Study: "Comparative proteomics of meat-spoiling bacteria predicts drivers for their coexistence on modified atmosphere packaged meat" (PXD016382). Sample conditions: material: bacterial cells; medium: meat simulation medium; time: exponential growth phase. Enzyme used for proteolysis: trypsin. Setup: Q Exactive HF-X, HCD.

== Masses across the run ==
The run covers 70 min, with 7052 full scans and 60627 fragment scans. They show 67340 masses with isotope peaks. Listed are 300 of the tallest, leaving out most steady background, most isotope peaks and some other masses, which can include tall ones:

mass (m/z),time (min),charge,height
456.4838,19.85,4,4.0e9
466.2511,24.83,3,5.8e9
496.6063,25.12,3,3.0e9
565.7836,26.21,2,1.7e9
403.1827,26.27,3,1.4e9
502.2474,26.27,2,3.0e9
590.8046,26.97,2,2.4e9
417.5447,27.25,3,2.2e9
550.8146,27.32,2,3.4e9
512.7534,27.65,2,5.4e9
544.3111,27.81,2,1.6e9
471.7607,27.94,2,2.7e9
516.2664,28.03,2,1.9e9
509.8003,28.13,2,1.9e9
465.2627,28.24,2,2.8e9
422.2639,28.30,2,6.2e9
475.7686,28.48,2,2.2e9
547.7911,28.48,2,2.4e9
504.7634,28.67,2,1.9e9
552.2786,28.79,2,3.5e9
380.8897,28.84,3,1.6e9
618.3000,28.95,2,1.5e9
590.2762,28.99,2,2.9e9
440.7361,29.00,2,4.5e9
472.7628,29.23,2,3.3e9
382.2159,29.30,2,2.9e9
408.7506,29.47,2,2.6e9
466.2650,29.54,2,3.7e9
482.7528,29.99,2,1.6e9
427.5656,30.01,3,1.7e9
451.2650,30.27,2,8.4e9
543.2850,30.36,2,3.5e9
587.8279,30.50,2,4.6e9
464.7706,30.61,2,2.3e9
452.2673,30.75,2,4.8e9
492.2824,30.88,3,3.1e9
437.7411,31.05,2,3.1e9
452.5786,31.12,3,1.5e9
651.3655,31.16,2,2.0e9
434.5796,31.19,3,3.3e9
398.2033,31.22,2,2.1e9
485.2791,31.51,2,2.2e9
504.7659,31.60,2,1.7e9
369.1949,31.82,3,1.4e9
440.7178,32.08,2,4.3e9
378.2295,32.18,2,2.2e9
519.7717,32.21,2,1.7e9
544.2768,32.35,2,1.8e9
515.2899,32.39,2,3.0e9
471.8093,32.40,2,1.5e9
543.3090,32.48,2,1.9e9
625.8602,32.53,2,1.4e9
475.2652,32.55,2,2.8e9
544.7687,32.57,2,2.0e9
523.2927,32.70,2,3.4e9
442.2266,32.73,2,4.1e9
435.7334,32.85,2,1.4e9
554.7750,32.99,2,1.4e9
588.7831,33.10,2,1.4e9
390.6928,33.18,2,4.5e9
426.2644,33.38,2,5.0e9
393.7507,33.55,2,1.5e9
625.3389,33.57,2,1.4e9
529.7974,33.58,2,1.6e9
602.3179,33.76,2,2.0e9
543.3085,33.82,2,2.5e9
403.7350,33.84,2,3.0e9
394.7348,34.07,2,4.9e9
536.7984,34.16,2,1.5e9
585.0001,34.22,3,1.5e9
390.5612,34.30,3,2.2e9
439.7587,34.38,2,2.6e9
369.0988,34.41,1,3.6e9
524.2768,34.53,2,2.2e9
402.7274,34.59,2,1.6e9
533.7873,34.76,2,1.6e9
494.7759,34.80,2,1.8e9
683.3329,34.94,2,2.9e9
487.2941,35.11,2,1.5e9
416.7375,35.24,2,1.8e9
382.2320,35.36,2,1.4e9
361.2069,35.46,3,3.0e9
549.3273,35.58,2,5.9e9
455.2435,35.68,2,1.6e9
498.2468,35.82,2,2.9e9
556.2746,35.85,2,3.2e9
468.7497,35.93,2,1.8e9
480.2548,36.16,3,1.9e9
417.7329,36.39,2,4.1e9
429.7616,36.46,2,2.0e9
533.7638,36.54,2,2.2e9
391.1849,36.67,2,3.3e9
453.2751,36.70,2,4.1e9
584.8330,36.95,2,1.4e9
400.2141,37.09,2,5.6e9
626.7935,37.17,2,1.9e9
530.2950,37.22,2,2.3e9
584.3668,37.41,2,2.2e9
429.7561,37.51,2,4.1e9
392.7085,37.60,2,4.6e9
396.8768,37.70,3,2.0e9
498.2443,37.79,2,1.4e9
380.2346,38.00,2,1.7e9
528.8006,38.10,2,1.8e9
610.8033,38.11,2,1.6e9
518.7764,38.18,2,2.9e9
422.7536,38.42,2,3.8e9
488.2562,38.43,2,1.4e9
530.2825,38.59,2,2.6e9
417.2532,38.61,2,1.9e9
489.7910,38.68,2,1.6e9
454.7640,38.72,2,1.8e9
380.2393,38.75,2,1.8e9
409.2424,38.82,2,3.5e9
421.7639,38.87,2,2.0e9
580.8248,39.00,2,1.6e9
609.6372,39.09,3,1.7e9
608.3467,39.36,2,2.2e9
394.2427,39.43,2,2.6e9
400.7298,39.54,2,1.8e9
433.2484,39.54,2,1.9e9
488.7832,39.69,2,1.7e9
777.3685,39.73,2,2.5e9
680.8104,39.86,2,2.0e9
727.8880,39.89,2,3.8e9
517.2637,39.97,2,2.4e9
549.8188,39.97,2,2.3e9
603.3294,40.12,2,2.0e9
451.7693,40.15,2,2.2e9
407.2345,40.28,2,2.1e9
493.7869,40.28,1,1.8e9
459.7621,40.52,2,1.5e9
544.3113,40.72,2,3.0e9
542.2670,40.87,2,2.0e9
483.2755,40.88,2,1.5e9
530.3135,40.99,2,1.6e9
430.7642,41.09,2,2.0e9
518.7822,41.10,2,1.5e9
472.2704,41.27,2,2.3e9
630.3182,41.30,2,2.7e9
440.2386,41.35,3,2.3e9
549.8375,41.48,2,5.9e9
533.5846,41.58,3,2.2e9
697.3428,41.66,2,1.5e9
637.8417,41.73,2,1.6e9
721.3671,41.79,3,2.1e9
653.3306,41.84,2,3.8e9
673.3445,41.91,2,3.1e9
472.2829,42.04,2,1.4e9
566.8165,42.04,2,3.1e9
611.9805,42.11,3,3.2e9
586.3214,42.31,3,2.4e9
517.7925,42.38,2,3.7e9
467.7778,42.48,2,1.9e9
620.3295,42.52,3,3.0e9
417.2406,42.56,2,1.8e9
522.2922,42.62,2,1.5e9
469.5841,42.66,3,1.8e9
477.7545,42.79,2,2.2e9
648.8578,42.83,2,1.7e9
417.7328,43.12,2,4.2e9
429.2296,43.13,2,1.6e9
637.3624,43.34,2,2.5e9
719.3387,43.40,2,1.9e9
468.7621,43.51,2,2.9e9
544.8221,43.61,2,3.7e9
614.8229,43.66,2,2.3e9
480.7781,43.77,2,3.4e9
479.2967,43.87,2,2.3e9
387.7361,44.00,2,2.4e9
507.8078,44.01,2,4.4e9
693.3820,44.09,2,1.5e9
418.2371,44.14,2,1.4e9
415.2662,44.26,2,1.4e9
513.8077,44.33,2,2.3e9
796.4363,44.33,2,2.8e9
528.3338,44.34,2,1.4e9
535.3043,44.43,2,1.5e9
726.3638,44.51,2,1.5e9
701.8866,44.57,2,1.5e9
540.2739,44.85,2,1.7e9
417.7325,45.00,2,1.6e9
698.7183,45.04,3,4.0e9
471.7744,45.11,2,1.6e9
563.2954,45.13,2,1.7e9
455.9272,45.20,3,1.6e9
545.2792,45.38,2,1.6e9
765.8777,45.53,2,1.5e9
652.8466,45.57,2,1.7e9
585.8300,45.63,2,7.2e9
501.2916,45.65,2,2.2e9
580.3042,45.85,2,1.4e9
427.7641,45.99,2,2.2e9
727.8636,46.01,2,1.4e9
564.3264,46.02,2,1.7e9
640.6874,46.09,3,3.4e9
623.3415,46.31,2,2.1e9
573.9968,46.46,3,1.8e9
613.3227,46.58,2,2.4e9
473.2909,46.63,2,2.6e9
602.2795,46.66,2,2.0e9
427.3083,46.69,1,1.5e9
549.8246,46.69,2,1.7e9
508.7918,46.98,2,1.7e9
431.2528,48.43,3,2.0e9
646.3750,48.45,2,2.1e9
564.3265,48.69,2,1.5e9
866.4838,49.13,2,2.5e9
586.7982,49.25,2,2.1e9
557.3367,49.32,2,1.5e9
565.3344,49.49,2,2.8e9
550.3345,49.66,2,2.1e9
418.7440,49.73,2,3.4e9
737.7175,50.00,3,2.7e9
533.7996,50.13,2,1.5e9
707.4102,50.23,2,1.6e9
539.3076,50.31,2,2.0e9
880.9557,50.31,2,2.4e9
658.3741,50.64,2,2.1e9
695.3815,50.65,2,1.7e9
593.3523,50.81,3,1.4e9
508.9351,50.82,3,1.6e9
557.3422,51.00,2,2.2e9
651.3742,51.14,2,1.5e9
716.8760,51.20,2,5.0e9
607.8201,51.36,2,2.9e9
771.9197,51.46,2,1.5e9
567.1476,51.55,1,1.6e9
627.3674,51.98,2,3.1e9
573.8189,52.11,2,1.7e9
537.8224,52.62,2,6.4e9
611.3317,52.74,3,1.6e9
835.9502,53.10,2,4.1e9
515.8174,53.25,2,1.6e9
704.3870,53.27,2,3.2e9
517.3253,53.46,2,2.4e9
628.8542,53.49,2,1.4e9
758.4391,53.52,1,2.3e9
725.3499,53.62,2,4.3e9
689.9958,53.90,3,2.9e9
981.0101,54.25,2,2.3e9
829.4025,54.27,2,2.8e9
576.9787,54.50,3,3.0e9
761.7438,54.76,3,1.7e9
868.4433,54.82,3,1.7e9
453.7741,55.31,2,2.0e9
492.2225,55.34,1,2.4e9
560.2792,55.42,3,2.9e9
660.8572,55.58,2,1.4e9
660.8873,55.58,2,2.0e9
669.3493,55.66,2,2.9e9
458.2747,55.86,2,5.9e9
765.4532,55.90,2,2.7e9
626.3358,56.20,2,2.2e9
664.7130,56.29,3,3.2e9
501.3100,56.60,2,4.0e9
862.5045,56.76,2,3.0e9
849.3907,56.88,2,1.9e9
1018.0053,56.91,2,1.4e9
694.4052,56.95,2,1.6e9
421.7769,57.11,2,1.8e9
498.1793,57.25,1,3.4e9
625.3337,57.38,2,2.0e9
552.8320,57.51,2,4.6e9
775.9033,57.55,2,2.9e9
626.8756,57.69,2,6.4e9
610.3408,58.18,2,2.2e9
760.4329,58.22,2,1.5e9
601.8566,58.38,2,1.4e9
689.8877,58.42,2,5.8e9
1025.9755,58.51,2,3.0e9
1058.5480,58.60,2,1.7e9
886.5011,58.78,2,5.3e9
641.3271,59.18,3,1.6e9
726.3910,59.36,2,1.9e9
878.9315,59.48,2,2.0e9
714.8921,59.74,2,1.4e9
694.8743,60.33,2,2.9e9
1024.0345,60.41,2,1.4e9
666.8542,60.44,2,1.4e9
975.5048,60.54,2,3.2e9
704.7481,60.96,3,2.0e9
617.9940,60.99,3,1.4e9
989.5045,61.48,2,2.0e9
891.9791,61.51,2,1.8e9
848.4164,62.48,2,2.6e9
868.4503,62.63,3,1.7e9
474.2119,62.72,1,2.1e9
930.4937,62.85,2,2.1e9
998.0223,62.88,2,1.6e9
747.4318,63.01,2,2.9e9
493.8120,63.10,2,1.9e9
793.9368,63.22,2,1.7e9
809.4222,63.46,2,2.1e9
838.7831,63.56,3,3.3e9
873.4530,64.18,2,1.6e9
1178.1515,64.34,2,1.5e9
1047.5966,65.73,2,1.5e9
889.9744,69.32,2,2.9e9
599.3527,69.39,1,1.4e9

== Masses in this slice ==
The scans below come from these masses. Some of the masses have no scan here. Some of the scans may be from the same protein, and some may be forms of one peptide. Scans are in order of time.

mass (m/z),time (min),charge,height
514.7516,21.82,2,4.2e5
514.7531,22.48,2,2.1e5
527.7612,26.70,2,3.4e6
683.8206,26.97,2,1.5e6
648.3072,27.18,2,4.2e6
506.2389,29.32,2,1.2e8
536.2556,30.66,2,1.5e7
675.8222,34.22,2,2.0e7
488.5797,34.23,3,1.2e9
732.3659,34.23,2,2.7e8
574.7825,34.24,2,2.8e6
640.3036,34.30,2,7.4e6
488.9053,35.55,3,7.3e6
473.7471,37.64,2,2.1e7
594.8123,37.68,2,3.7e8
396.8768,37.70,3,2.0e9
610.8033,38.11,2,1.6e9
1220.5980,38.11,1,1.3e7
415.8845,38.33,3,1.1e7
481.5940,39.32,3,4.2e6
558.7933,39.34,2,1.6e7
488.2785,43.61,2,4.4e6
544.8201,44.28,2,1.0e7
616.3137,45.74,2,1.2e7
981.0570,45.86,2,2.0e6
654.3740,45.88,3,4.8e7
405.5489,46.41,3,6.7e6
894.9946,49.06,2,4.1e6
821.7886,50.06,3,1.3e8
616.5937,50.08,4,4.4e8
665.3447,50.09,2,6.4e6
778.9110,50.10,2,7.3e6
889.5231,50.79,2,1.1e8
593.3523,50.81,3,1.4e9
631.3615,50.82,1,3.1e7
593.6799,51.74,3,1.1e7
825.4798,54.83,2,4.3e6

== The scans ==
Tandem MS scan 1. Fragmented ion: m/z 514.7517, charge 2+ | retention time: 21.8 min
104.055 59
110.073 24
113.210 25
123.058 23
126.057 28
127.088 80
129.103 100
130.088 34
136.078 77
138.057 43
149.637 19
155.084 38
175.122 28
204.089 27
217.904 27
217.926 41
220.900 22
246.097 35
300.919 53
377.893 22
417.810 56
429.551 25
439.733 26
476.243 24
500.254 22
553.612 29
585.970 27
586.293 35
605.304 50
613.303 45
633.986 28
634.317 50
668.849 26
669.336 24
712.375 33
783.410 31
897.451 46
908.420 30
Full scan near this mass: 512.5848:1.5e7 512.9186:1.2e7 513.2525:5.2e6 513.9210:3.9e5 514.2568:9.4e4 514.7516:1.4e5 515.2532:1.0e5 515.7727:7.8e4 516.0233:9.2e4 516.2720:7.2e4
Best match: MNAVHEAEK, probability 95%
Protein: Pyruvate kinase (pyk, A0AB35G0F5)
Identified fragments: M immonium 104.055 | H immonium 110.073 | y1-H2O 129.103 | y1-NH3 130.088 | b2 246.097 | y4 476.243 | y5 613.303 | y6 712.375 | y7 783.410 | y8 897.451

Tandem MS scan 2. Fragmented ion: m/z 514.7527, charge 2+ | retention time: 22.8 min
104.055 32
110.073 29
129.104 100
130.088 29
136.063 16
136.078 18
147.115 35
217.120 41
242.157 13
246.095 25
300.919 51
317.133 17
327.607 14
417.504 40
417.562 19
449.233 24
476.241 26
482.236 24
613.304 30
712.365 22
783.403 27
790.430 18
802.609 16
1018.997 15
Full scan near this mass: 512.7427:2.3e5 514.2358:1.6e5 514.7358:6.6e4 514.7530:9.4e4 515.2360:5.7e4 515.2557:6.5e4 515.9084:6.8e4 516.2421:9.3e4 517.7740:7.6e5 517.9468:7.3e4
Same precursor as scan 1. The peaks in common include that scan's b2, y4, y5, y6 and y7.
Best match: MNAVHEAEK, probability 98%
Protein: Pyruvate kinase (pyk, A0AB35G0F5)
Identified fragments: M immonium 104.055 | H immonium 110.073 | y1-H2O 129.104 | y1-NH3 130.088 | y1 147.115 | b2 246.095 | b3 317.133 | y8²⁺ 449.233 | y4 476.241 | y5 613.304 | y6 712.365 | y7 783.403

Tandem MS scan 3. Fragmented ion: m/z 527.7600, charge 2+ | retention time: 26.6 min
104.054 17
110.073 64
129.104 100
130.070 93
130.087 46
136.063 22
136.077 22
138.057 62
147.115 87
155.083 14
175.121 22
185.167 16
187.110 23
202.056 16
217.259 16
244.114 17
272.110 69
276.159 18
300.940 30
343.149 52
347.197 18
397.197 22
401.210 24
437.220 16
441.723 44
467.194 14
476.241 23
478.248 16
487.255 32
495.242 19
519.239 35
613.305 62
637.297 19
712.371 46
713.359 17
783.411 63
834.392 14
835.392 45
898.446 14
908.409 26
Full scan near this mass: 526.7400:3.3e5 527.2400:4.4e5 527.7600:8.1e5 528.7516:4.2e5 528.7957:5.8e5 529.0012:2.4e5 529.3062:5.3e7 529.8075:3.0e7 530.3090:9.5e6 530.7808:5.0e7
Relative to scan 2, this peptide measures about 26.01 Da heavier. The peaks in common include that scan's y1, y4, y5, y6 and y7. Shifted by that mass: that scan's b2 to 272.110, b3 to 343.149.
Best match: (+26.02)-MNAVHEAEK, probability 85%
Protein: Pyruvate kinase (pyk, A0AB35G0F5)
Identified fragments: M immonium 104.054 | H immonium 110.073 | y1-H2O 129.104 | a1 130.070 | y1-NH3 130.087 | y1 147.115 | a2 244.114 | b2 272.110 | y2 276.159 | b3 343.149 | y3 347.197 | AVHE internal 437.220 | HEAE internal 467.194 | y4 476.241 | y5 613.305 | y6 712.371 | y7 783.411 | b8 908.409

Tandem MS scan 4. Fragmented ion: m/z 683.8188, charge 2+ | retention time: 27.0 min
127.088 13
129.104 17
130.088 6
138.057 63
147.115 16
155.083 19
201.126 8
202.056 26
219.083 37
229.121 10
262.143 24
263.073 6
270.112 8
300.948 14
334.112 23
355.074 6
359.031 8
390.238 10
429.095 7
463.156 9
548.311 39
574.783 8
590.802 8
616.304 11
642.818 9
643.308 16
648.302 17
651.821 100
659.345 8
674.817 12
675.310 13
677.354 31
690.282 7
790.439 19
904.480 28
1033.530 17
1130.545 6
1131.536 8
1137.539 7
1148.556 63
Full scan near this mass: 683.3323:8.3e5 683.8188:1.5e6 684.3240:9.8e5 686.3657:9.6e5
Best match: AM(+15.99)DENLEGTKDK, probability 99%
Protein: Pyruvate kinase (pyk, A0AB35G0F5)
Identified fragments: y1-H2O 129.104 | y1-NH3 130.088 | y1 147.115 | b2-CH4SO 155.083 | b2 219.083 | y2 262.143 | M(+15.99)D internal 263.073 | b3-CH4SO 270.112 | b3 334.112 | y3 390.238 | b4 463.156 | y5 548.311 | y10²⁺ 574.783 | y11-CH4SO²⁺ 616.304 | y11²⁺ 648.302 | precursor-CH4SO²⁺ 651.821 | y6-H2O 659.345 | precursor-H2O²⁺ 674.817 | precursor-NH3²⁺ 675.310 | y6 677.354 | b6 690.282 | y7 790.439 | y8 904.480 | y9 1033.530 | y10-H2O 1130.545 | y10-NH3 1131.536 | y10 1148.556

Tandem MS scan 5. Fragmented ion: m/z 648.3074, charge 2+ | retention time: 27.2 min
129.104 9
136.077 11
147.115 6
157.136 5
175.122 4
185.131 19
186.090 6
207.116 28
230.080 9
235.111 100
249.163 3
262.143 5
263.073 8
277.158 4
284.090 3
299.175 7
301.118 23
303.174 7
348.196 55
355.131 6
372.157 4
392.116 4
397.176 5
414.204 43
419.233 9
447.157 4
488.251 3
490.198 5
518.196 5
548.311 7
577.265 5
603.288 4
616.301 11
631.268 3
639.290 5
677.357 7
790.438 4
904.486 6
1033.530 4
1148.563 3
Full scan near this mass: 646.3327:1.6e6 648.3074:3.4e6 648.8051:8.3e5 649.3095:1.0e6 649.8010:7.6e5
Against scan 4, this peptide measures about 71.02 Da lighter. The peaks in common include scan 4's y1, y2, y5, y6, y7, y8, y9 and y10.
Best match: M(+15.99)DENLEGTKDK, probability 90%
Protein: Pyruvate kinase (pyk, A0AB35G0F5)
Identified fragments: y1-H2O 129.104 | y1 147.115 | y2 262.143 | b2 263.073 | b3 392.116 | y5 548.311 | precursor-CH4SO²⁺ 616.301 | precursor-H2O²⁺ 639.290 | y6 677.357 | y7 790.438 | y8 904.486 | y9 1033.530 | y10 1148.563

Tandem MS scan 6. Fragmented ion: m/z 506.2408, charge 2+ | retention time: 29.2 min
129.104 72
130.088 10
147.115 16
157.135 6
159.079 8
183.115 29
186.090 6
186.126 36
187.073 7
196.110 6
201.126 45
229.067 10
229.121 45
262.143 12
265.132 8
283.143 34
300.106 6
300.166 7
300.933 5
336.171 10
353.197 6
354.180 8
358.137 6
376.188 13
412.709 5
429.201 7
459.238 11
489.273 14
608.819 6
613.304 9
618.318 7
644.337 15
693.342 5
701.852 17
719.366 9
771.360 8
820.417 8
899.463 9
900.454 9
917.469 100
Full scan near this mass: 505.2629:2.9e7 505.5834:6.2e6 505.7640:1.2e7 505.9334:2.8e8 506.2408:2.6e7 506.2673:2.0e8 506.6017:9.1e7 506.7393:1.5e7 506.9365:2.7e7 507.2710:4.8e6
Best match: MN(-17.03)AVHEAEK, probability 30%
Protein: Pyruvate kinase (pyk, A0AB35G0F5), if the peptide is right
Identified fragments: y1-H2O 129.104 | y1-NH3 130.088 | y1 147.115 | b2 229.067 | b3 300.106 | y5 613.304

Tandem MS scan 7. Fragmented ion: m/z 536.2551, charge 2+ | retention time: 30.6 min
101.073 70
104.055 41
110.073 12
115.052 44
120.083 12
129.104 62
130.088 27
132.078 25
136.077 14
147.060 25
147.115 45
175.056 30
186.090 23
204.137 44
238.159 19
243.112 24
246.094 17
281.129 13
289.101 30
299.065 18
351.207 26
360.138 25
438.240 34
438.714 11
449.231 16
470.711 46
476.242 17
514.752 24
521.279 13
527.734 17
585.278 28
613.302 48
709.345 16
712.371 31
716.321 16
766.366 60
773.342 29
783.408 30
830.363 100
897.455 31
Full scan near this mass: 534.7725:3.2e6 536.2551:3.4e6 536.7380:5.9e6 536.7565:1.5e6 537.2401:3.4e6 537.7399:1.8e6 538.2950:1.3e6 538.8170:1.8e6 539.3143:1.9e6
Against scan 2, this peptide measures about 43.00 Da heavier. The peaks in common include scan 2's y1, y4, y5, y6, y7 and y8²⁺. Moved by the same mass: that scan's b2 to 289.101, b3 to 360.138.
Best match: (+43.01)-MNAVHEAEK, probability 90%
Protein: Pyruvate kinase (pyk, A0AB35G0F5)
Identified fragments: M immonium 104.055 | H immonium 110.073 | y1-H2O 129.104 | y1-NH3 130.088 | a1 147.060 | y1 147.115 | b1 175.056 | NA internal 186.090 | b2 289.101 | b3 360.138 | y8²⁺ 449.231 | y4 476.242 | y5 613.302 | y6 712.371 | y7 783.408 | y8 897.455

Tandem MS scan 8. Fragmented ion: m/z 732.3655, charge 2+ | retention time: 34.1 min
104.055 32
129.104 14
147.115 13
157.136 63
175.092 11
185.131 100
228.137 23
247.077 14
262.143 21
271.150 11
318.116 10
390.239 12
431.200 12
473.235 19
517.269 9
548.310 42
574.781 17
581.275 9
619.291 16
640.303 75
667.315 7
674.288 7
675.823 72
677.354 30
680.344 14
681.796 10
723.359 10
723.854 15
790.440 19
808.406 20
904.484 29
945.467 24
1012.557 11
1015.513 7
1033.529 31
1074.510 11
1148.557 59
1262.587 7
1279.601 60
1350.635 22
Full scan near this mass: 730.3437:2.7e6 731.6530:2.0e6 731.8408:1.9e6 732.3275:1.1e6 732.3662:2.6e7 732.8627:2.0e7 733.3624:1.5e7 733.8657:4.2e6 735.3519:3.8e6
Relative to scan 4, this peptide measures about 97.09 Da heavier. Recurring here: that scan's y3, y5, y6, y7, y8, y9, y10 and y10²⁺. Shifted by that mass: scan 4's b3 to 431.200 (b4 here).
Best match: IAMDENLEGTKDK, probability 99%
Protein: Pyruvate kinase (pyk, A0AB35G0F5)
Identified fragments: M immonium 104.055 | y1-H2O 129.104 | y1 147.115 | a2 157.136 | b2 185.131 | NL internal 228.137 | MD internal 247.077 | y2 262.143 | AMD internal 318.116 | y3 390.239 | b4 431.200 | y9²⁺ 517.269 | y5 548.310 | y10²⁺ 574.781 | y11²⁺ 640.303 | y12-NH3²⁺ 667.315 | b6 674.288 | y12²⁺ 675.823 | y6 677.354 | precursor-H2O²⁺ 723.359 | precursor-NH3²⁺ 723.854 | y7 790.440 | y8 904.484 | y9-H2O 1015.513 | y9 1033.529 | y10 1148.557 | y11 1279.601 | y12 1350.635

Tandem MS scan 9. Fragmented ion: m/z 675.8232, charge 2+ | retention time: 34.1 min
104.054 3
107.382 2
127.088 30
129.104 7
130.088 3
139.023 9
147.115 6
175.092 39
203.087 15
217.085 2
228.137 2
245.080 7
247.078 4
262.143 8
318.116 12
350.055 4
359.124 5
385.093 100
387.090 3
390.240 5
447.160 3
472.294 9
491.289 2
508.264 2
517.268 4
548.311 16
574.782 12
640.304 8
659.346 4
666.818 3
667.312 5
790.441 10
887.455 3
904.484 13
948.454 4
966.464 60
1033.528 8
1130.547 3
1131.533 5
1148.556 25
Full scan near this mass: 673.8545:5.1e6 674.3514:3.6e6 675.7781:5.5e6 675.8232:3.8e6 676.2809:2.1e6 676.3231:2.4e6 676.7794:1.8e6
Relative to scan 4, this peptide measures about 15.99 Da lighter. Shared peaks include that scan's y2, y3, y5, y7, y8, y9, y10 and y10²⁺. Moved by the same mass, divided by the ion's charge: scan 4's b2 to 203.087, b3 to 318.116, b4 to 447.160, y11²⁺ to 640.304.
Best match: AMDENLEGTKDK, probability 99%
Protein: Pyruvate kinase (pyk, A0AB35G0F5)
Identified fragments: M immonium 104.054 | y1-H2O 129.104 | y1-NH3 130.088 | y1 147.115 | a2 175.092 | b2 203.087 | DE-CO internal 217.085 | NL internal 228.137 | DE internal 245.080 | MD internal 247.078 | y2 262.143 | b3 318.116 | DEN internal 359.124 | y3 390.240 | b4 447.160 | y4 491.289 | y9-H2O²⁺ 508.264 | y9²⁺ 517.268 | y5 548.311 | y10²⁺ 574.782 | y11²⁺ 640.304 | y6-H2O 659.346 | precursor-H2O²⁺ 666.818 | precursor-NH3²⁺ 667.312 | y7 790.441 | y8-NH3 887.455 | y8 904.484 | y9 1033.528 | y10-H2O 1130.547 | y10-NH3 1131.533 | y10 1148.556

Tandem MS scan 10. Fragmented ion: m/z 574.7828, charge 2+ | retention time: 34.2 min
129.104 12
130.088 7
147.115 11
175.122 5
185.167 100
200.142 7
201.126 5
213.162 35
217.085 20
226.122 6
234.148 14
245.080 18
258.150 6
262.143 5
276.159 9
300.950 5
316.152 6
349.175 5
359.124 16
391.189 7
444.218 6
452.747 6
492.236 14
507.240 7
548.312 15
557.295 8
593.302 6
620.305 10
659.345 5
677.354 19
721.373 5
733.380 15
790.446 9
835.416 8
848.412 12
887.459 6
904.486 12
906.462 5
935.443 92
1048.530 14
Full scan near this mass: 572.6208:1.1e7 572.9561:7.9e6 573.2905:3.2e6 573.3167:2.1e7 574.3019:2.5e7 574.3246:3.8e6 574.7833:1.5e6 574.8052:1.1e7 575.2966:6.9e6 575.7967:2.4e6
Relative to scan 9, the neutral mass is about 202.08 Da lighter. The two peak together, so the shorter may have broken off the longer in the ion source. Recurring here: scan 9's y1, y2, y5, y7 and y8. Moved by the same mass: that scan's b4 to 245.080 (b2 here).
Best match: DENLEGTKDK, probability 99%
Protein: Pyruvate kinase (pyk, A0AB35G0F5)
Identified fragments: y1-H2O 129.104 | y1-NH3 130.088 | y1 147.115 | a2 217.085 | b2 245.080 | y2 262.143 | b3 359.124 | b8²⁺ 444.218 | y8²⁺ 452.747 | y5 548.312 | y6-H2O 659.345 | y6 677.354 | y7 790.446 | y8-NH3 887.459 | y8 904.486

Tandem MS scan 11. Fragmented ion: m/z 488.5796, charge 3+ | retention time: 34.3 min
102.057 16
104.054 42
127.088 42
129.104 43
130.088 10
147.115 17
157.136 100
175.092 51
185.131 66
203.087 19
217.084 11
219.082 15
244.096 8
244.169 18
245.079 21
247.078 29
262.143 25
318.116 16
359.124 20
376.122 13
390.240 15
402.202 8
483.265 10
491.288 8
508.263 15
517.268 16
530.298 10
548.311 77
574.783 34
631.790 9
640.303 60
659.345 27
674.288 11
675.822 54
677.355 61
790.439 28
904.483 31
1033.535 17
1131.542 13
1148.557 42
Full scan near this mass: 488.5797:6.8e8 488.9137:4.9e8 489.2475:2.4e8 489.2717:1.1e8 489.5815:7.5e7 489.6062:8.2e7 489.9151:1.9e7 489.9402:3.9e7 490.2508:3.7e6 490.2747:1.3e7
Same neutral mass as scan 8, in a different charge state and at about the same time. Shared peaks include that scan's y7, y8, y9, y9²⁺, y10, y10²⁺, y11²⁺ and y12²⁺.
Best match: IAMDENLEGTKDK, probability 99%
Protein: Pyruvate kinase (pyk, A0AB35G0F5)
Identified fragments: E immonium 102.057 | M immonium 104.054 | y1-H2O 129.104 | y1-NH3 130.088 | y1 147.115 | a2 157.136 | AM-CO internal 175.092 | b2 185.131 | AM internal 203.087 | DE-CO internal 217.084 | MD-CO internal 219.082 | EN internal 244.096 | DE internal 245.079 | MD internal 247.078 | y2 262.143 | AMD internal 318.116 | DEN internal 359.124 | MDE internal 376.122 | y3 390.240 | GTKD internal 402.202 | y4 491.288 | y9-H2O²⁺ 508.263 | y9²⁺ 517.268 | y5-H2O 530.298 | y5 548.311 | y10²⁺ 574.783 | y11-NH3²⁺ 631.790 | y11²⁺ 640.303 | y6-H2O 659.345 | b6 674.288 | y12²⁺ 675.822 | y6 677.355 | y7 790.439 | y8 904.483 | y9 1033.535 | y10 1148.557

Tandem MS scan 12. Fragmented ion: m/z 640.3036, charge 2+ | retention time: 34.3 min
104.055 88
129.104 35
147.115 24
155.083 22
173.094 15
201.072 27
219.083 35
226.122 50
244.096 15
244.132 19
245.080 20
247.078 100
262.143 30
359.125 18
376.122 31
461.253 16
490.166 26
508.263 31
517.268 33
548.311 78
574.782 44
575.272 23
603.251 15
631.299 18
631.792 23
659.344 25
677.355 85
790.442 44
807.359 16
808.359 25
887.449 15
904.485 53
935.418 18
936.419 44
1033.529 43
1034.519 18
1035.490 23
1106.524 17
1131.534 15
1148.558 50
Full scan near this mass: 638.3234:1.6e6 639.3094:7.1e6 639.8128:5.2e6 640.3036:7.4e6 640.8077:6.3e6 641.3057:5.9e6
Compared with scan 5, this peptide measures about 16.01 Da lighter. The peaks in common include scan 5's y1, y2, y5, y6, y7, y8, y9 and y10.
Best match: MDENLEGTKDK, probability 99%
Protein: Pyruvate kinase (pyk, A0AB35G0F5)
Identified fragments: M immonium 104.055 | y1-H2O 129.104 | y1 147.115 | a2 219.083 | EN internal 244.096 | y2-H2O 244.132 | DE internal 245.080 | b2 247.078 | y2 262.143 | DEN internal 359.125 | b3 376.122 | b4 490.166 | y9-H2O²⁺ 508.263 | y9²⁺ 517.268 | y5 548.311 | y10²⁺ 574.782 | b5 603.251 | precursor-H2O²⁺ 631.299 | precursor-NH3²⁺ 631.792 | y6-H2O 659.344 | y6 677.355 | y7 790.442 | y8 904.485 | y9 1033.529 | y10-NH3 1131.534 | y10 1148.558

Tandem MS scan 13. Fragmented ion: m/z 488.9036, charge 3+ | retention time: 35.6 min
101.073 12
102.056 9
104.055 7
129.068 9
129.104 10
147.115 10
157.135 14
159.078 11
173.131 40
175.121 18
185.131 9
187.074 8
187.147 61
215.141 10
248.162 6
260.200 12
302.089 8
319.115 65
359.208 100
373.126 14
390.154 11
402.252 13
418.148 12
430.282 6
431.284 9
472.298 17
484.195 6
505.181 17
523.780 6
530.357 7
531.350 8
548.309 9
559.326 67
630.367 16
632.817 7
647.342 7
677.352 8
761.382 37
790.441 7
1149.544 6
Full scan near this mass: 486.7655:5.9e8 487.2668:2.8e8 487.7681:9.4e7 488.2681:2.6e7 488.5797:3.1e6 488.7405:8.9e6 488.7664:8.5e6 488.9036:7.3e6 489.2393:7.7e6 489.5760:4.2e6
Compared with scan 11, the neutral mass is about 0.97 Da heavier. Recurring here: scan 11's b2, y1, y5, y6 and y7. Shifted by that mass: scan 11's y10 to 1149.544.
Best match: IAMDEN(+0.98)LEGTKDK, probability 75%
Protein: Pyruvate kinase (pyk, A0AB35G0F5), if the peptide is right
Identified fragments: E immonium 102.056 | M immonium 104.055 | y1-H2O 129.104 | y1 147.115 | a2 157.135 | b2 185.131 | y5 548.309 | y6 677.352 | y7 790.441 | y10 1149.544

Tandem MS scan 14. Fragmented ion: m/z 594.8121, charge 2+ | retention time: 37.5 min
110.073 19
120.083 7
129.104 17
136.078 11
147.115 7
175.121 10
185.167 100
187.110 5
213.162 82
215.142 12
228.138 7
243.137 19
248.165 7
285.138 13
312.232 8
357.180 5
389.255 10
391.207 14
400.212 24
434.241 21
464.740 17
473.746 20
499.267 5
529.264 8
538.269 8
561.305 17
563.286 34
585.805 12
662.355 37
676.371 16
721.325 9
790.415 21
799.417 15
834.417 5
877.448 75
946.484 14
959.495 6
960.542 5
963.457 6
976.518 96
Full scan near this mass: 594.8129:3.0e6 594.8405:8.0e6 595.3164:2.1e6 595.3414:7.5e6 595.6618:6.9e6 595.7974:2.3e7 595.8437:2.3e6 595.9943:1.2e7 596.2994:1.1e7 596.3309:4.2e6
Best match: IEFHTGDTLR, probability 99%
Protein: Pyruvate kinase (pyk, A0AB35G0F5)
Identified fragments: H immonium 110.073 | F immonium 120.083 | y1 175.121 | a2 215.142 | b2 243.137 | y3 389.255 | y7-H2O²⁺ 391.207 | y7²⁺ 400.212 | y8-H2O²⁺ 464.740 | y8²⁺ 473.746 | y9-H2O²⁺ 529.264 | y9²⁺ 538.269 | y5 561.305 | precursor-H2O²⁺ 585.805 | y6 662.355 | y7 799.417 | y8 946.484
Looks chimeric with: VIVSNIEGTTR/2 at m/z 594.84, with b2 213.162 | b3 312.232 | y4 434.241 | y5 563.286 | y6 676.371 | y7 790.415 | y8 877.448 | y9 976.518

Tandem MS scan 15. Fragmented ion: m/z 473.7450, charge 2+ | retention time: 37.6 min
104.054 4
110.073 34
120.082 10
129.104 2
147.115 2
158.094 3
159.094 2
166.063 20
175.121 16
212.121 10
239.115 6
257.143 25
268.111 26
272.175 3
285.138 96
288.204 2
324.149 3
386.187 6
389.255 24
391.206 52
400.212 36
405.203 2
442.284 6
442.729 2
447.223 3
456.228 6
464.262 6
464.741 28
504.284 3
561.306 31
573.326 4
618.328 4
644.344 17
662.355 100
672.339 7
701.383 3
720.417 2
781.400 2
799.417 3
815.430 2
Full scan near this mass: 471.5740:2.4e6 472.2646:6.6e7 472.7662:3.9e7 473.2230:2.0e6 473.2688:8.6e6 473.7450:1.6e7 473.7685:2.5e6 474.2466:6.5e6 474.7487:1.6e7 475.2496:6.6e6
Against scan 14, the neutral mass is about 242.13 Da lighter. Shared peaks include that scan's y1, y3, y5, y6, y7 and y7²⁺.
Best match: FHTGDTLR, probability 99%
Protein: Pyruvate kinase (pyk, A0AB35G0F5)
Identified fragments: H immonium 110.073 | F immonium 120.082 | y1-NH3 158.094 | y1 175.121 | HT internal 239.115 | a2 257.143 | b2 285.138 | y2 288.204 | b3 386.187 | y3 389.255 | y7-H2O²⁺ 391.206 | y7²⁺ 400.212 | precursor-H2O²⁺ 464.741 | y4 504.284 | y5 561.306 | y6-H2O 644.344 | y6 662.355 | y7-H2O 781.400 | y7 799.417

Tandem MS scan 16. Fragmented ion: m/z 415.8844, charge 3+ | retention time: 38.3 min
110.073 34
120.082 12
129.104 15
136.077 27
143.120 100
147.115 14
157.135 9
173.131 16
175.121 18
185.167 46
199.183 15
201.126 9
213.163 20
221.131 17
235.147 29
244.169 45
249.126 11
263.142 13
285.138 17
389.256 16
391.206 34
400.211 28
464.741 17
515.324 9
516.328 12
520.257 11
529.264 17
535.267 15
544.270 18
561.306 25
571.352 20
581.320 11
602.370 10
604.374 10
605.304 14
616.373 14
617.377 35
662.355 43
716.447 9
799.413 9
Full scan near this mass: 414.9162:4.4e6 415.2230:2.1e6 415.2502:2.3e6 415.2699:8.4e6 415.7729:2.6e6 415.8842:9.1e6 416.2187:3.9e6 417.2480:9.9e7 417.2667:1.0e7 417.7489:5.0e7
Relative to scan 14, this peptide measures about 57.02 Da heavier. The peaks in common include scan 14's y1, y3, y5, y6, y7 and y7²⁺.
Best match: (+57.02)-IEFHTGDTLR, probability 60%; or IE(+57.02)FHTGDTLR, probability 5%
These differ only in where the modification sits.
Protein: Pyruvate kinase (pyk, A0AB35G0F5), if the peptide is right
Identified fragments for the first candidate: H immonium 110.073 | F immonium 120.082 | a1 143.120 | y1 175.121 | FH internal 285.138 | y3 389.256 | y7-H2O²⁺ 391.206 | y7²⁺ 400.211 | y8-H2O²⁺ 464.741 | y9-H2O²⁺ 529.264 | y5 561.306 | y6 662.355 | y7 799.413

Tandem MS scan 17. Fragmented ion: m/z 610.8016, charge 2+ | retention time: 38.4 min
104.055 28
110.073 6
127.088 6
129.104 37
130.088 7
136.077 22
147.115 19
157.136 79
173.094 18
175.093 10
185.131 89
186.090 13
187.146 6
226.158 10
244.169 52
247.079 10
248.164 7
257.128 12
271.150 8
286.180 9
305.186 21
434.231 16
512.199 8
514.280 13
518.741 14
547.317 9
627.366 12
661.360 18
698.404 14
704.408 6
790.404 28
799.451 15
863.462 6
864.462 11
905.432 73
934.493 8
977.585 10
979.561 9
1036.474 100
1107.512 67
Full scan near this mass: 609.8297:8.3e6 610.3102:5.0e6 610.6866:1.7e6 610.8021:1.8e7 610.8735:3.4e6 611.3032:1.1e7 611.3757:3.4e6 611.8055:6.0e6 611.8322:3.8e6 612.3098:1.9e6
Against scan 8, this peptide measures about 243.13 Da lighter. The peaks in common include scan 8's b2 and y1. Moved by the same mass: that scan's y5 to 305.186 (y3 here), y6 to 434.231 (y4 here), y7 to 547.317 (y5 here), y8 to 661.360 (y6 here), y9 to 790.404 (y7 here).
Best match: IAMDENLEGTK, probability 99%
Protein: Pyruvate kinase (pyk, A0AB35G0F5)
Identified fragments: M immonium 104.055 | y1-H2O 129.104 | y1-NH3 130.088 | y1 147.115 | a2 157.136 | b2 185.131 | MD internal 247.079 | y2 248.164 | y3 305.186 | y4 434.231 | y9²⁺ 518.741 | y5 547.317 | y6 661.360 | y7 790.404 | y8 905.432 | y9 1036.474 | y10 1107.512

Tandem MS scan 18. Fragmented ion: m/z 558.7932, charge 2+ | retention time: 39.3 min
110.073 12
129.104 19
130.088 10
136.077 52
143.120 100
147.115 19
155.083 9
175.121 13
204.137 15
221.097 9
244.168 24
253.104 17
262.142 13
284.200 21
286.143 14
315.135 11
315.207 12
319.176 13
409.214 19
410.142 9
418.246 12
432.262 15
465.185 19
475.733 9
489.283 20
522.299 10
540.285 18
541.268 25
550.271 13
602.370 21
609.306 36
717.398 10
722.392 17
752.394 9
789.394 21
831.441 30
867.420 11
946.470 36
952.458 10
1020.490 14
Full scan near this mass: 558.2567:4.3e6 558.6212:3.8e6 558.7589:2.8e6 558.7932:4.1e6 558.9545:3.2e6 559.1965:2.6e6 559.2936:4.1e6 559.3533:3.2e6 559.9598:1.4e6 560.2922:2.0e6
Best match: (+57.02)-IDNDGILGSR, probability 85%
Protein: Pyruvate kinase (pyk, A0AB35G0F5)
Identified fragments: a1 143.120 | y1 175.121 | GIL internal 284.200 | b2 286.143 | y3 319.176 | y4 432.262 | y6 602.370 | y7 717.398 | y8 831.441 | y9 946.470

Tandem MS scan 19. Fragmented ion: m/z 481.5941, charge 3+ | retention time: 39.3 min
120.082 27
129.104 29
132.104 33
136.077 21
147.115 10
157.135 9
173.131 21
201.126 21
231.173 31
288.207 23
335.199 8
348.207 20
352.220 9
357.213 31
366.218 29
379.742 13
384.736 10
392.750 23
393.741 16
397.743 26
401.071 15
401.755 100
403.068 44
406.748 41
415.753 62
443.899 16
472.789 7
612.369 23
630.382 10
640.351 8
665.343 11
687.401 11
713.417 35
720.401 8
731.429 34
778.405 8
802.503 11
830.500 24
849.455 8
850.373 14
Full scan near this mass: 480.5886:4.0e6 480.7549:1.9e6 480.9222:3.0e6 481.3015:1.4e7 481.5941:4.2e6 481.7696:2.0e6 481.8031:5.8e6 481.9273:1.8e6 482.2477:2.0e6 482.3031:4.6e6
Best match: LPGITEKDADDIR, probability 35%; or ISNAVDNNQINLK, probability 5%
The fragments do not clearly separate these candidates.
Protein: Pyruvate kinase (pyk, A0AB35G0F5), if the peptide is right
Identified fragments for the first candidate: y2 288.207 | y12²⁺ 665.343

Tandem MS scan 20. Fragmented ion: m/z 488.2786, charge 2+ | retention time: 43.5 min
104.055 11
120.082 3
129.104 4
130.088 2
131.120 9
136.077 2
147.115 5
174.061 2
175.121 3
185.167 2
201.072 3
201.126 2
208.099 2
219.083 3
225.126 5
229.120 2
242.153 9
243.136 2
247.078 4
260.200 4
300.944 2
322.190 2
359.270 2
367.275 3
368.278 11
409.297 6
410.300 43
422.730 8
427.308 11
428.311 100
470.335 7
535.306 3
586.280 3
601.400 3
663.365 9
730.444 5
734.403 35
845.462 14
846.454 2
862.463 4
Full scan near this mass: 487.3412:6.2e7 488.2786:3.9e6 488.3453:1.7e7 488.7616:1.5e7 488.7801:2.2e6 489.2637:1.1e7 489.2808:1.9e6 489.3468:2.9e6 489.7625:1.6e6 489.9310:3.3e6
Best match: IQAGANVFR, probability 99%
Protein: Pyruvate kinase (pyk, A0AB35G0F5)
Identified fragments: F immonium 120.082 | y1 175.121 | b2-NH3 225.126 | b2 242.153 | y2 322.190 | y4 535.306 | y6 663.365 | y7 734.403 | y8 862.463

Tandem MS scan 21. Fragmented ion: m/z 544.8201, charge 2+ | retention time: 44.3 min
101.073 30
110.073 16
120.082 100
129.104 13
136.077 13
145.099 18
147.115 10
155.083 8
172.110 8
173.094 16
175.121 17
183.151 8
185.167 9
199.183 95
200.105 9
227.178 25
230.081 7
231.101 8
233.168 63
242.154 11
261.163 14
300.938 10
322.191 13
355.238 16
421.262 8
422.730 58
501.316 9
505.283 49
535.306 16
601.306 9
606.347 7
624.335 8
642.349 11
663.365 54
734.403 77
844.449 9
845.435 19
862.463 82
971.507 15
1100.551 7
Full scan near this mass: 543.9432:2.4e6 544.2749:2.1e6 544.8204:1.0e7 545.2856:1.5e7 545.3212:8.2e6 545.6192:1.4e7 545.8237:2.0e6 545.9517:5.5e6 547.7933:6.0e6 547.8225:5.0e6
Relative to scan 20, the neutral mass is about 113.08 Da heavier. Recurring here: scan 20's y1, y2, y4, y6, y7 and y8. Shifted by that mass: scan 20's b2 to 355.238 (b3 here).
Best match: LIQAGANVFR, probability 99%
Protein: Pyruvate kinase (pyk, A0AB35G0F5)
Identified fragments: Q immonium 101.073 | F immonium 120.082 | QA-CO internal 172.110 | y1 175.121 | a2 199.183 | QA internal 200.105 | b2 227.178 | IQ internal 242.154 | y2 322.191 | b3 355.238 | y3 421.262 | y4 535.306 | y5 606.347 | y6 663.365 | y7 734.403 | y8-NH3 845.435 | y8 862.463
Looks chimeric with: FLTATESEIHPNFK/3 at m/z 545.29, with y1 147.115 | b2 261.163 | y4 505.283 | y5 642.349 | y8 971.507 | y9 1100.551

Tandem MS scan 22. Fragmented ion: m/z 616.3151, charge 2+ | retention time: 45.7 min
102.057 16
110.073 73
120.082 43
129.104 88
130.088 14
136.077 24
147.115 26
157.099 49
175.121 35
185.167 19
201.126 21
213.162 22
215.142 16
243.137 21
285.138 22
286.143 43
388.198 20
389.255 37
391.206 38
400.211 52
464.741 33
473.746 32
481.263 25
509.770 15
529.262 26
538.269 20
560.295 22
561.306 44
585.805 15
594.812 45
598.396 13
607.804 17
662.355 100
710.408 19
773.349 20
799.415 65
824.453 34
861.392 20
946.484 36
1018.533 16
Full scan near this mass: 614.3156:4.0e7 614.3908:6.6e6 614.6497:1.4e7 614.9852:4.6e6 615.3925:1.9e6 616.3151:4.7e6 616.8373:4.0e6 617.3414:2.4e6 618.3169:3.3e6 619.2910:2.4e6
Against scan 14, the neutral mass is about 43.01 Da heavier. The peaks in common include that scan's y3, y5, y6, y7, y7²⁺, y8, y8²⁺ and y9²⁺. Moved by the same mass: that scan's b2 to 286.143.
Best match: (+43.01)-IEFHTGDTLR, probability 90%
Protein: Pyruvate kinase (pyk, A0AB35G0F5)
Identified fragments: E immonium 102.057 | H immonium 110.073 | F immonium 120.082 | a1 129.104 | b1 157.099 | y1 175.121 | TL internal 215.142 | FH internal 285.138 | b2 286.143 | y3 389.255 | y7-H2O²⁺ 391.206 | y7²⁺ 400.211 | y8-H2O²⁺ 464.741 | y8²⁺ 473.746 | y9-H2O²⁺ 529.262 | y9²⁺ 538.269 | y5 561.306 | precursor-NH3²⁺ 607.804 | y6 662.355 | y7 799.415 | y8 946.484

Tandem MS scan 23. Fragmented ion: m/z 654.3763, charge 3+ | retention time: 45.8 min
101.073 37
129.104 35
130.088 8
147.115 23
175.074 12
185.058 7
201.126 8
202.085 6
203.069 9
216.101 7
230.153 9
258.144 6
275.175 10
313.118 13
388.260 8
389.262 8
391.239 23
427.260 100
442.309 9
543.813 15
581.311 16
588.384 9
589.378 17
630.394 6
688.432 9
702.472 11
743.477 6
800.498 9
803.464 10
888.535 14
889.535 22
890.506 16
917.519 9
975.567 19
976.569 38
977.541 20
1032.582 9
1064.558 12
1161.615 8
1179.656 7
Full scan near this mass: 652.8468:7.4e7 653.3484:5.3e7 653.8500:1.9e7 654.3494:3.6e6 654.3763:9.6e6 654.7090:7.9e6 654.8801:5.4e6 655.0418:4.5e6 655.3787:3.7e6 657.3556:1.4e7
Best match: TKIVSTLGPSSSDVETIVK, probability 99%
Protein: Pyruvate kinase (pyk, A0AB35G0F5)
Identified fragments: y1-H2O 129.104 | y1-NH3 130.088 | y1 147.115 | b2 230.153 | b4 442.309 | y11²⁺ 581.311 | b6 630.394 | y6 688.432 | b7 743.477 | b8 800.498 | y7 803.464 | y10 1064.558 | y11 1161.615

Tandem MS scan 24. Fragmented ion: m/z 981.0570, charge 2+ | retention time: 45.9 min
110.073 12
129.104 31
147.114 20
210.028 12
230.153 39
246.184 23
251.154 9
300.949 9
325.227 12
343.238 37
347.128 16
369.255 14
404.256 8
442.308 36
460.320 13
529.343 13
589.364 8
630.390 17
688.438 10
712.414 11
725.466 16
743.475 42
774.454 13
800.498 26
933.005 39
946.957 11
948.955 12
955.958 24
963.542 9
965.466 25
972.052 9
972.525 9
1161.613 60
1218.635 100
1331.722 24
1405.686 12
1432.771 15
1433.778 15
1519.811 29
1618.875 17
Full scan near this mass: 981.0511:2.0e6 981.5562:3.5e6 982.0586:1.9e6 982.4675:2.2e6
The same neutral mass as scan 23, in a different charge state and at about the same time. Recurring here: that scan's b2, b4, b6, b7, b8, y1, y6 and y11.
Best match: TKIVSTLGPSSSDVETIVK, probability 99%
Protein: Pyruvate kinase (pyk, A0AB35G0F5)
Identified fragments: y1-H2O 129.104 | y1 147.114 | b2 230.153 | y2 246.184 | b3-H2O 325.227 | b3 343.238 | b4 442.308 | y4 460.320 | b5 529.343 | y5 589.364 | b6 630.390 | y6 688.438 | b7-H2O 725.466 | b7 743.475 | b8 800.498 | precursor-H2O²⁺ 972.052 | y11 1161.613 | y12 1218.635 | y13 1331.722 | y14 1432.771 | y14 isotope 1433.778 | y15 1519.811 | y16 1618.875

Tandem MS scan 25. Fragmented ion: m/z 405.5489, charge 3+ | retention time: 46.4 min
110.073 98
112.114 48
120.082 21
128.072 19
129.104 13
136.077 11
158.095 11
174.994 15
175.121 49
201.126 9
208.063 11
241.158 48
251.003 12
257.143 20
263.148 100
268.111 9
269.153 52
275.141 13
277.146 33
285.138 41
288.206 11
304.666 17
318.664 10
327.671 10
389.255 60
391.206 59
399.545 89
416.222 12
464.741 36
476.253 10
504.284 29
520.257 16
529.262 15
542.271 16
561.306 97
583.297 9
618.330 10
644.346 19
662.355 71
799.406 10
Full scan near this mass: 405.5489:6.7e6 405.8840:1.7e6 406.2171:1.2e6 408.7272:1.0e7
Against scan 14, the neutral mass is about 26.02 Da heavier. Shared peaks include scan 14's y1, y3, y5 and y6. Moved by the same mass: that scan's b2 to 269.153.
Best match: (+26.02)-IEFHTGDTLR, probability 90%
Protein: Pyruvate kinase (pyk, A0AB35G0F5)
Identified fragments: H immonium 110.073 | a1 112.114 | F immonium 120.082 | y1-NH3 158.095 | y1 175.121 | a2 241.158 | FH-CO internal 257.143 | b2 269.153 | b4²⁺ 277.146 | FH internal 285.138 | y2 288.206 | b5-H2O²⁺ 318.664 | b5²⁺ 327.671 | y3 389.255 | y7-H2O²⁺ 391.206 | precursor-H2O³⁺ 399.545 | b3 416.222 | y8-H2O²⁺ 464.741 | y4 504.284 | y9-H2O²⁺ 529.262 | y5 561.306 | y6-H2O 644.346 | y6 662.355

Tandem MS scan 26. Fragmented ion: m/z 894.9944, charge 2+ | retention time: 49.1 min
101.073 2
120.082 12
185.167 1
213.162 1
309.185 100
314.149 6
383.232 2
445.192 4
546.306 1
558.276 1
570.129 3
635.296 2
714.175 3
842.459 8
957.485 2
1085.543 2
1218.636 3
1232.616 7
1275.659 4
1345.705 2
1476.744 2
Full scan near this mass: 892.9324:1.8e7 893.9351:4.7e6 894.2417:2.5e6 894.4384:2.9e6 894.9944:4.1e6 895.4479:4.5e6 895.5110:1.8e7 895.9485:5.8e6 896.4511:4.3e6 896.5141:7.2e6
Best match: IVSTLGPSSSD(+57.02)VETIVK, probability 15%; or IVSTLGPSSSDVE(+57.02)TIVK, probability 15%
These differ only in where the modification sits.
Protein: Pyruvate kinase (pyk, A0AB35G0F5), if the peptide is right
Identified fragments for the first candidate: a2 185.167 | b2 213.162 | b4-H2O 383.232 | b9 842.459 | y11 1218.636 | y12 1275.659

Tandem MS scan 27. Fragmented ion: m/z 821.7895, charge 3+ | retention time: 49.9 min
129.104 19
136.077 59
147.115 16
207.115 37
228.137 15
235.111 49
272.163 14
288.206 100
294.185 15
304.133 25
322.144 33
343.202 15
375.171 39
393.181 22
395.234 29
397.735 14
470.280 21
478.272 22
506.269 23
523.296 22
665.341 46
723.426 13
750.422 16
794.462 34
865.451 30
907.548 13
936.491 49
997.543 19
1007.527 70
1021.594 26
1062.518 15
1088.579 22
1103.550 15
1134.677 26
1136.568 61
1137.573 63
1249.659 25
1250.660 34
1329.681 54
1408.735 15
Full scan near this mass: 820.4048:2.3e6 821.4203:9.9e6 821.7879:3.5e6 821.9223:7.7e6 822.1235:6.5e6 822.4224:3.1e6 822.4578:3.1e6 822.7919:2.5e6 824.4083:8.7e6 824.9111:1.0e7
Best match: KGVNAPGVAINLPGITEKDADDIR, probability 90%
Protein: Pyruvate kinase (pyk, A0AB35G0F5)
Identified fragments: GVA internal 228.137 | GIT internal 272.163 | y2 288.206 | b9²⁺ 397.735 | b5 470.280 | y12²⁺ 665.341 | b8 723.426 | b9 794.462 | b10 907.548 | y19²⁺ 997.543 | b11 1021.594 | y9 1062.518 | b22²⁺ 1088.579 | b12 1134.677 | y12 1329.681
Looks chimeric with: YASALEAADNIQTFK/2 at m/z 821.42, with y1 147.115 | b2 235.111 | y2 294.185 | b3 322.144 | b4 393.181 | y3 395.234 | b5 506.269 | y4 523.296 | y6 750.422 | y7 865.451 | y8 936.491 | y9 1007.527 | y10 1136.568 | y11 1249.659

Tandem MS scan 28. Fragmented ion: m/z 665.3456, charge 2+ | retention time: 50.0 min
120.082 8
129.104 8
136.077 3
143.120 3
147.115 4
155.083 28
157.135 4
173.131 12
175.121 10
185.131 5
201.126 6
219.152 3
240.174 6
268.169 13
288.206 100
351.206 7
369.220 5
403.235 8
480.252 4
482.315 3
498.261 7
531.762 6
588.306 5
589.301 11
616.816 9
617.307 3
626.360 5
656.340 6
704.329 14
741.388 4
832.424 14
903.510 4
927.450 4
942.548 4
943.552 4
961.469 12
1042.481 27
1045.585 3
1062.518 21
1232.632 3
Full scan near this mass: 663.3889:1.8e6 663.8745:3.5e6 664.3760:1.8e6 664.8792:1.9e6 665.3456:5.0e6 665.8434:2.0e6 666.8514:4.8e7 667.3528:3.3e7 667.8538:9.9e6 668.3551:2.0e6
Best match: PGITEKDADDIR, probability 99%
Protein: Pyruvate kinase (pyk, A0AB35G0F5)
Identified fragments: b2 155.083 | y1 175.121 | a3 240.174 | b3 268.169 | y2 288.206 | b4-H2O 351.206 | b4 369.220 | y3 403.235 | b5-H2O 480.252 | b5 498.261 | y9²⁺ 531.762 | y10²⁺ 588.306 | y5 589.301 | y11²⁺ 616.816 | b6 626.360 | precursor-H2O²⁺ 656.340 | y6 704.329 | b7 741.388 | y7 832.424 | b9 927.450 | y8 961.469 | b10 1042.481 | y9 1062.518 | y11 1232.632

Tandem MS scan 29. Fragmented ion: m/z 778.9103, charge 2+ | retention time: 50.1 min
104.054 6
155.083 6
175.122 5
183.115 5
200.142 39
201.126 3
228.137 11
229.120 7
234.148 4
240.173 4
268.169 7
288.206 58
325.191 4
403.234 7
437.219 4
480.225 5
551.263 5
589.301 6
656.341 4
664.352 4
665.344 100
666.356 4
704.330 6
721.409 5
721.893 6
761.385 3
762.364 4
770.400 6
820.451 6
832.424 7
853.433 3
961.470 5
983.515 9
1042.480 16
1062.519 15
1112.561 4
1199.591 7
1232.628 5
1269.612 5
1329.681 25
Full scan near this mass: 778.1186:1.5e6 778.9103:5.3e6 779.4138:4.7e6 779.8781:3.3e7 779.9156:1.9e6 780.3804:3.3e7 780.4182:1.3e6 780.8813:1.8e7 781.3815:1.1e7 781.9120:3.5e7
Compared with scan 28, the neutral mass is about 227.13 Da heavier. The two peak together, so the shorter may have broken off the longer in the ion source. Recurring here: that scan's y2, y3, y5, y6, y7, y8, y9 and y11. Shifted by that mass: that scan's b10 to 1269.612 (b12 here).
Best match: NLPGITEKDADDIR, probability 99%
Protein: Pyruvate kinase (pyk, A0AB35G0F5)
Identified fragments: PG internal 155.083 | y1 175.122 | a2 200.142 | DI-CO internal 201.126 | b2 228.137 | DI internal 229.120 | LPG internal 268.169 | y2 288.206 | b3 325.191 | y3 403.234 | y5 589.301 | y12-H2O²⁺ 656.341 | y12²⁺ 665.344 | y6 704.330 | y13²⁺ 721.893 | precursor-NH3²⁺ 770.400 | y7 832.424 | y8 961.470 | y9 1062.519 | y11 1232.628 | b12 1269.612 | y12 1329.681

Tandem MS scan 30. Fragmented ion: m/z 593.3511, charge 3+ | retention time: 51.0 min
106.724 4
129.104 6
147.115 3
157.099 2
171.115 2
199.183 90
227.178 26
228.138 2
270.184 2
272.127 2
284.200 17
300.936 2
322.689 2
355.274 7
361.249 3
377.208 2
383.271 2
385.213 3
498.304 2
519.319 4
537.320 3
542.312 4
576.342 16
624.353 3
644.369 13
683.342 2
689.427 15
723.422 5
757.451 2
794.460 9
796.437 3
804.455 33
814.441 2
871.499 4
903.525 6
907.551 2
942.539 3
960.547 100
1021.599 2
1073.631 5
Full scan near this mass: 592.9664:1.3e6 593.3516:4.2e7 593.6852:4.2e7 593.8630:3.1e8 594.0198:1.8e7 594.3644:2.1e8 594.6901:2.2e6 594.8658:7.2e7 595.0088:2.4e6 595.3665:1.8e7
Relative to scan 27, the neutral mass is about 685.32 Da lighter. The peaks in common include that scan's b8, b9, b10 and b11. Moved by the same mass, divided by the ion's charge: scan 27's y9 to 377.208 (y3 here), y12 to 644.369 (y6 here), y12²⁺ to 322.689 (y6²⁺ here).
Best match: KGVNAPGVAINLPGITEK, probability 90%
Protein: Pyruvate kinase (pyk, A0AB35G0F5)
Identified fragments: y1-H2O 129.104 | y1 147.115 | y6²⁺ 322.689 | y3 377.208 | b7 624.353 | y6 644.369 | b8 723.422 | y7 757.451 | b9 794.460 | y8 871.499 | b10 907.551 | b11 1021.599

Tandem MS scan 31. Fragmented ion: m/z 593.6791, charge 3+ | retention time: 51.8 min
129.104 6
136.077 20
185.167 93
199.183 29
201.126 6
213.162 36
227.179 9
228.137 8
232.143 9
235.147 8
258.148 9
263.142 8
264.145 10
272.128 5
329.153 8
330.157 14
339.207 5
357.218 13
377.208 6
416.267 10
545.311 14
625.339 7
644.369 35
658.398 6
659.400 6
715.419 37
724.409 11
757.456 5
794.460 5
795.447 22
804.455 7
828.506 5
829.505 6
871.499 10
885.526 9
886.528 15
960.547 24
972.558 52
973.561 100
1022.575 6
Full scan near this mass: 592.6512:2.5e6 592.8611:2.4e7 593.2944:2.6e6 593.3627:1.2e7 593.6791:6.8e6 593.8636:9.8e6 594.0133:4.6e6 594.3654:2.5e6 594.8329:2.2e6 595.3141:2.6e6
Relative to scan 30, the neutral mass is about 0.98 Da heavier. Shared peaks include that scan's y3, y6, y7 and y8. Moved by the same mass: that scan's b7 to 625.339, b8 to 724.409, b9 to 795.447, b11 to 1022.575.
Best match: KGVN(+0.98)APGVAINLPGITEK, probability 85%
Protein: Pyruvate kinase (pyk, A0AB35G0F5)
Identified fragments: y1-H2O 129.104 | y2-H2O 258.148 | y3 377.208 | b7 625.339 | y6 644.369 | b8 724.409 | y7 757.456 | b9 795.447 | y8 871.499 | b11 1022.575

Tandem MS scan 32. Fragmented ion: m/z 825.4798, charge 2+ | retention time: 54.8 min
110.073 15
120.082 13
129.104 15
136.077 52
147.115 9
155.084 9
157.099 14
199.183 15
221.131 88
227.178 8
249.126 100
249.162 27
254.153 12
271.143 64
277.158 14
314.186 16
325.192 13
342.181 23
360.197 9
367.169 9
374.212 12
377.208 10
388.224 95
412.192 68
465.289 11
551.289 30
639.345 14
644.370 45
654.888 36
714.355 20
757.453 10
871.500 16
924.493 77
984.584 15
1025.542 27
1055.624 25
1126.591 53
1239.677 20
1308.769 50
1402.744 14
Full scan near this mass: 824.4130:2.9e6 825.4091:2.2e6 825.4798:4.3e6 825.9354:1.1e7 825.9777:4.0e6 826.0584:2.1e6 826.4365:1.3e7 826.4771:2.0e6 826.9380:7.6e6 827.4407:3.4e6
Relative to scan 30, this peptide measures about 128.09 Da lighter. Recurring here: that scan's y1, y3, y6, y7 and y8.
Best match: GVNAPGVAINLPGITEK, probability 90%
Protein: Pyruvate kinase (pyk, A0AB35G0F5)
Identified fragments: a2 129.104 | y1 147.115 | b2 157.099 | PGV internal 254.153 | b3 271.143 | a4 314.186 | NLP internal 325.192 | b4 342.181 | y3 377.208 | y6 644.370 | y13²⁺ 654.888 | y7 757.453 | y8 871.500 | y9 984.584 | y10 1055.624 | y13 1308.769

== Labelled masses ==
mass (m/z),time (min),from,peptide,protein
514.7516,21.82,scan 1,MNAVHEAEK,pyk
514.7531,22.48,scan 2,MNAVHEAEK,pyk
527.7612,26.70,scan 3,(+26.02)-MNAVHEAEK,pyk
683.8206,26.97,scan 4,AM(+15.99)DENLEGTKDK,pyk
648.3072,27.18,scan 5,M(+15.99)DENLEGTKDK,pyk
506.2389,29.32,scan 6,MN(-17.03)AVHEAEK (only a guess),"pyk, if the peptide is right"
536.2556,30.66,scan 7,(+43.01)-MNAVHEAEK,pyk
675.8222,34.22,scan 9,AMDENLEGTKDK,pyk
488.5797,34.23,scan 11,IAMDENLEGTKDK,pyk
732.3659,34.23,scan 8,IAMDENLEGTKDK,pyk
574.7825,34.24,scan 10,DENLEGTKDK,pyk
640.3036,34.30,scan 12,MDENLEGTKDK,pyk
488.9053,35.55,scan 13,IAMDEN(+0.98)LEGTKDK (uncertain),"pyk, if the peptide is right"
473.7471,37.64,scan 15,FHTGDTLR,pyk
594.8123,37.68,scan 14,IEFHTGDTLR,pyk
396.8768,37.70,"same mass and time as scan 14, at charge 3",IEFHTGDTLR,pyk
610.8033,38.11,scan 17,IAMDENLEGTK,pyk
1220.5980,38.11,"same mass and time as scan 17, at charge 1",IAMDENLEGTK,pyk
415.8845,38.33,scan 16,(+57.02)-IEFHTGDTLR (uncertain),"pyk, if the peptide is right"
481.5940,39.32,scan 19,LPGITEKDADDIR (only a guess),"pyk, if the peptide is right"
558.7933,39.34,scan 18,(+57.02)-IDNDGILGSR,pyk
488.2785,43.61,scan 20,IQAGANVFR,pyk
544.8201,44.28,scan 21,LIQAGANVFR,pyk
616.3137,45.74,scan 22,(+43.01)-IEFHTGDTLR,pyk
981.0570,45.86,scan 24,TKIVSTLGPSSSDVETIVK,pyk
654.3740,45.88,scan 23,TKIVSTLGPSSSDVETIVK,pyk
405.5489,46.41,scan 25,(+26.02)-IEFHTGDTLR,pyk
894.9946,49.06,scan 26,IVSTLGPSSSD(+57.02)VETIVK (only a guess),"pyk, if the peptide is right"
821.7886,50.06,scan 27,KGVNAPGVAINLPGITEKDADDIR,pyk
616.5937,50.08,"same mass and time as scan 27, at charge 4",KGVNAPGVAINLPGITEKDADDIR,pyk
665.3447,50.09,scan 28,PGITEKDADDIR,pyk
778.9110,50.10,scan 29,NLPGITEKDADDIR,pyk
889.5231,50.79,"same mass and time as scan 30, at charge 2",KGVNAPGVAINLPGITEK,pyk
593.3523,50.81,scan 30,KGVNAPGVAINLPGITEK,pyk
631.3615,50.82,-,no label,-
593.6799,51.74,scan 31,KGVN(+0.98)APGVAINLPGITEK,pyk
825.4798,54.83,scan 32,GVNAPGVAINLPGITEK,pyk

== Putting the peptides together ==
- Scans 1, 2, 3, 4, 5, 7, 8, 9, 10, 11, 12, 14, 15, 17, 18, 20, 21, 22, 23, 24, 25, 27, 28, 29, 30, 31 and 32: 17 peptides of Pyruvate kinase (pyk, A0AB35G0F5). These scans cover residues 4-32, 47-55, 82-104 and 147-180 of its 473 residues. Scans 6, 13, 16, 19 and 26 may belong here too.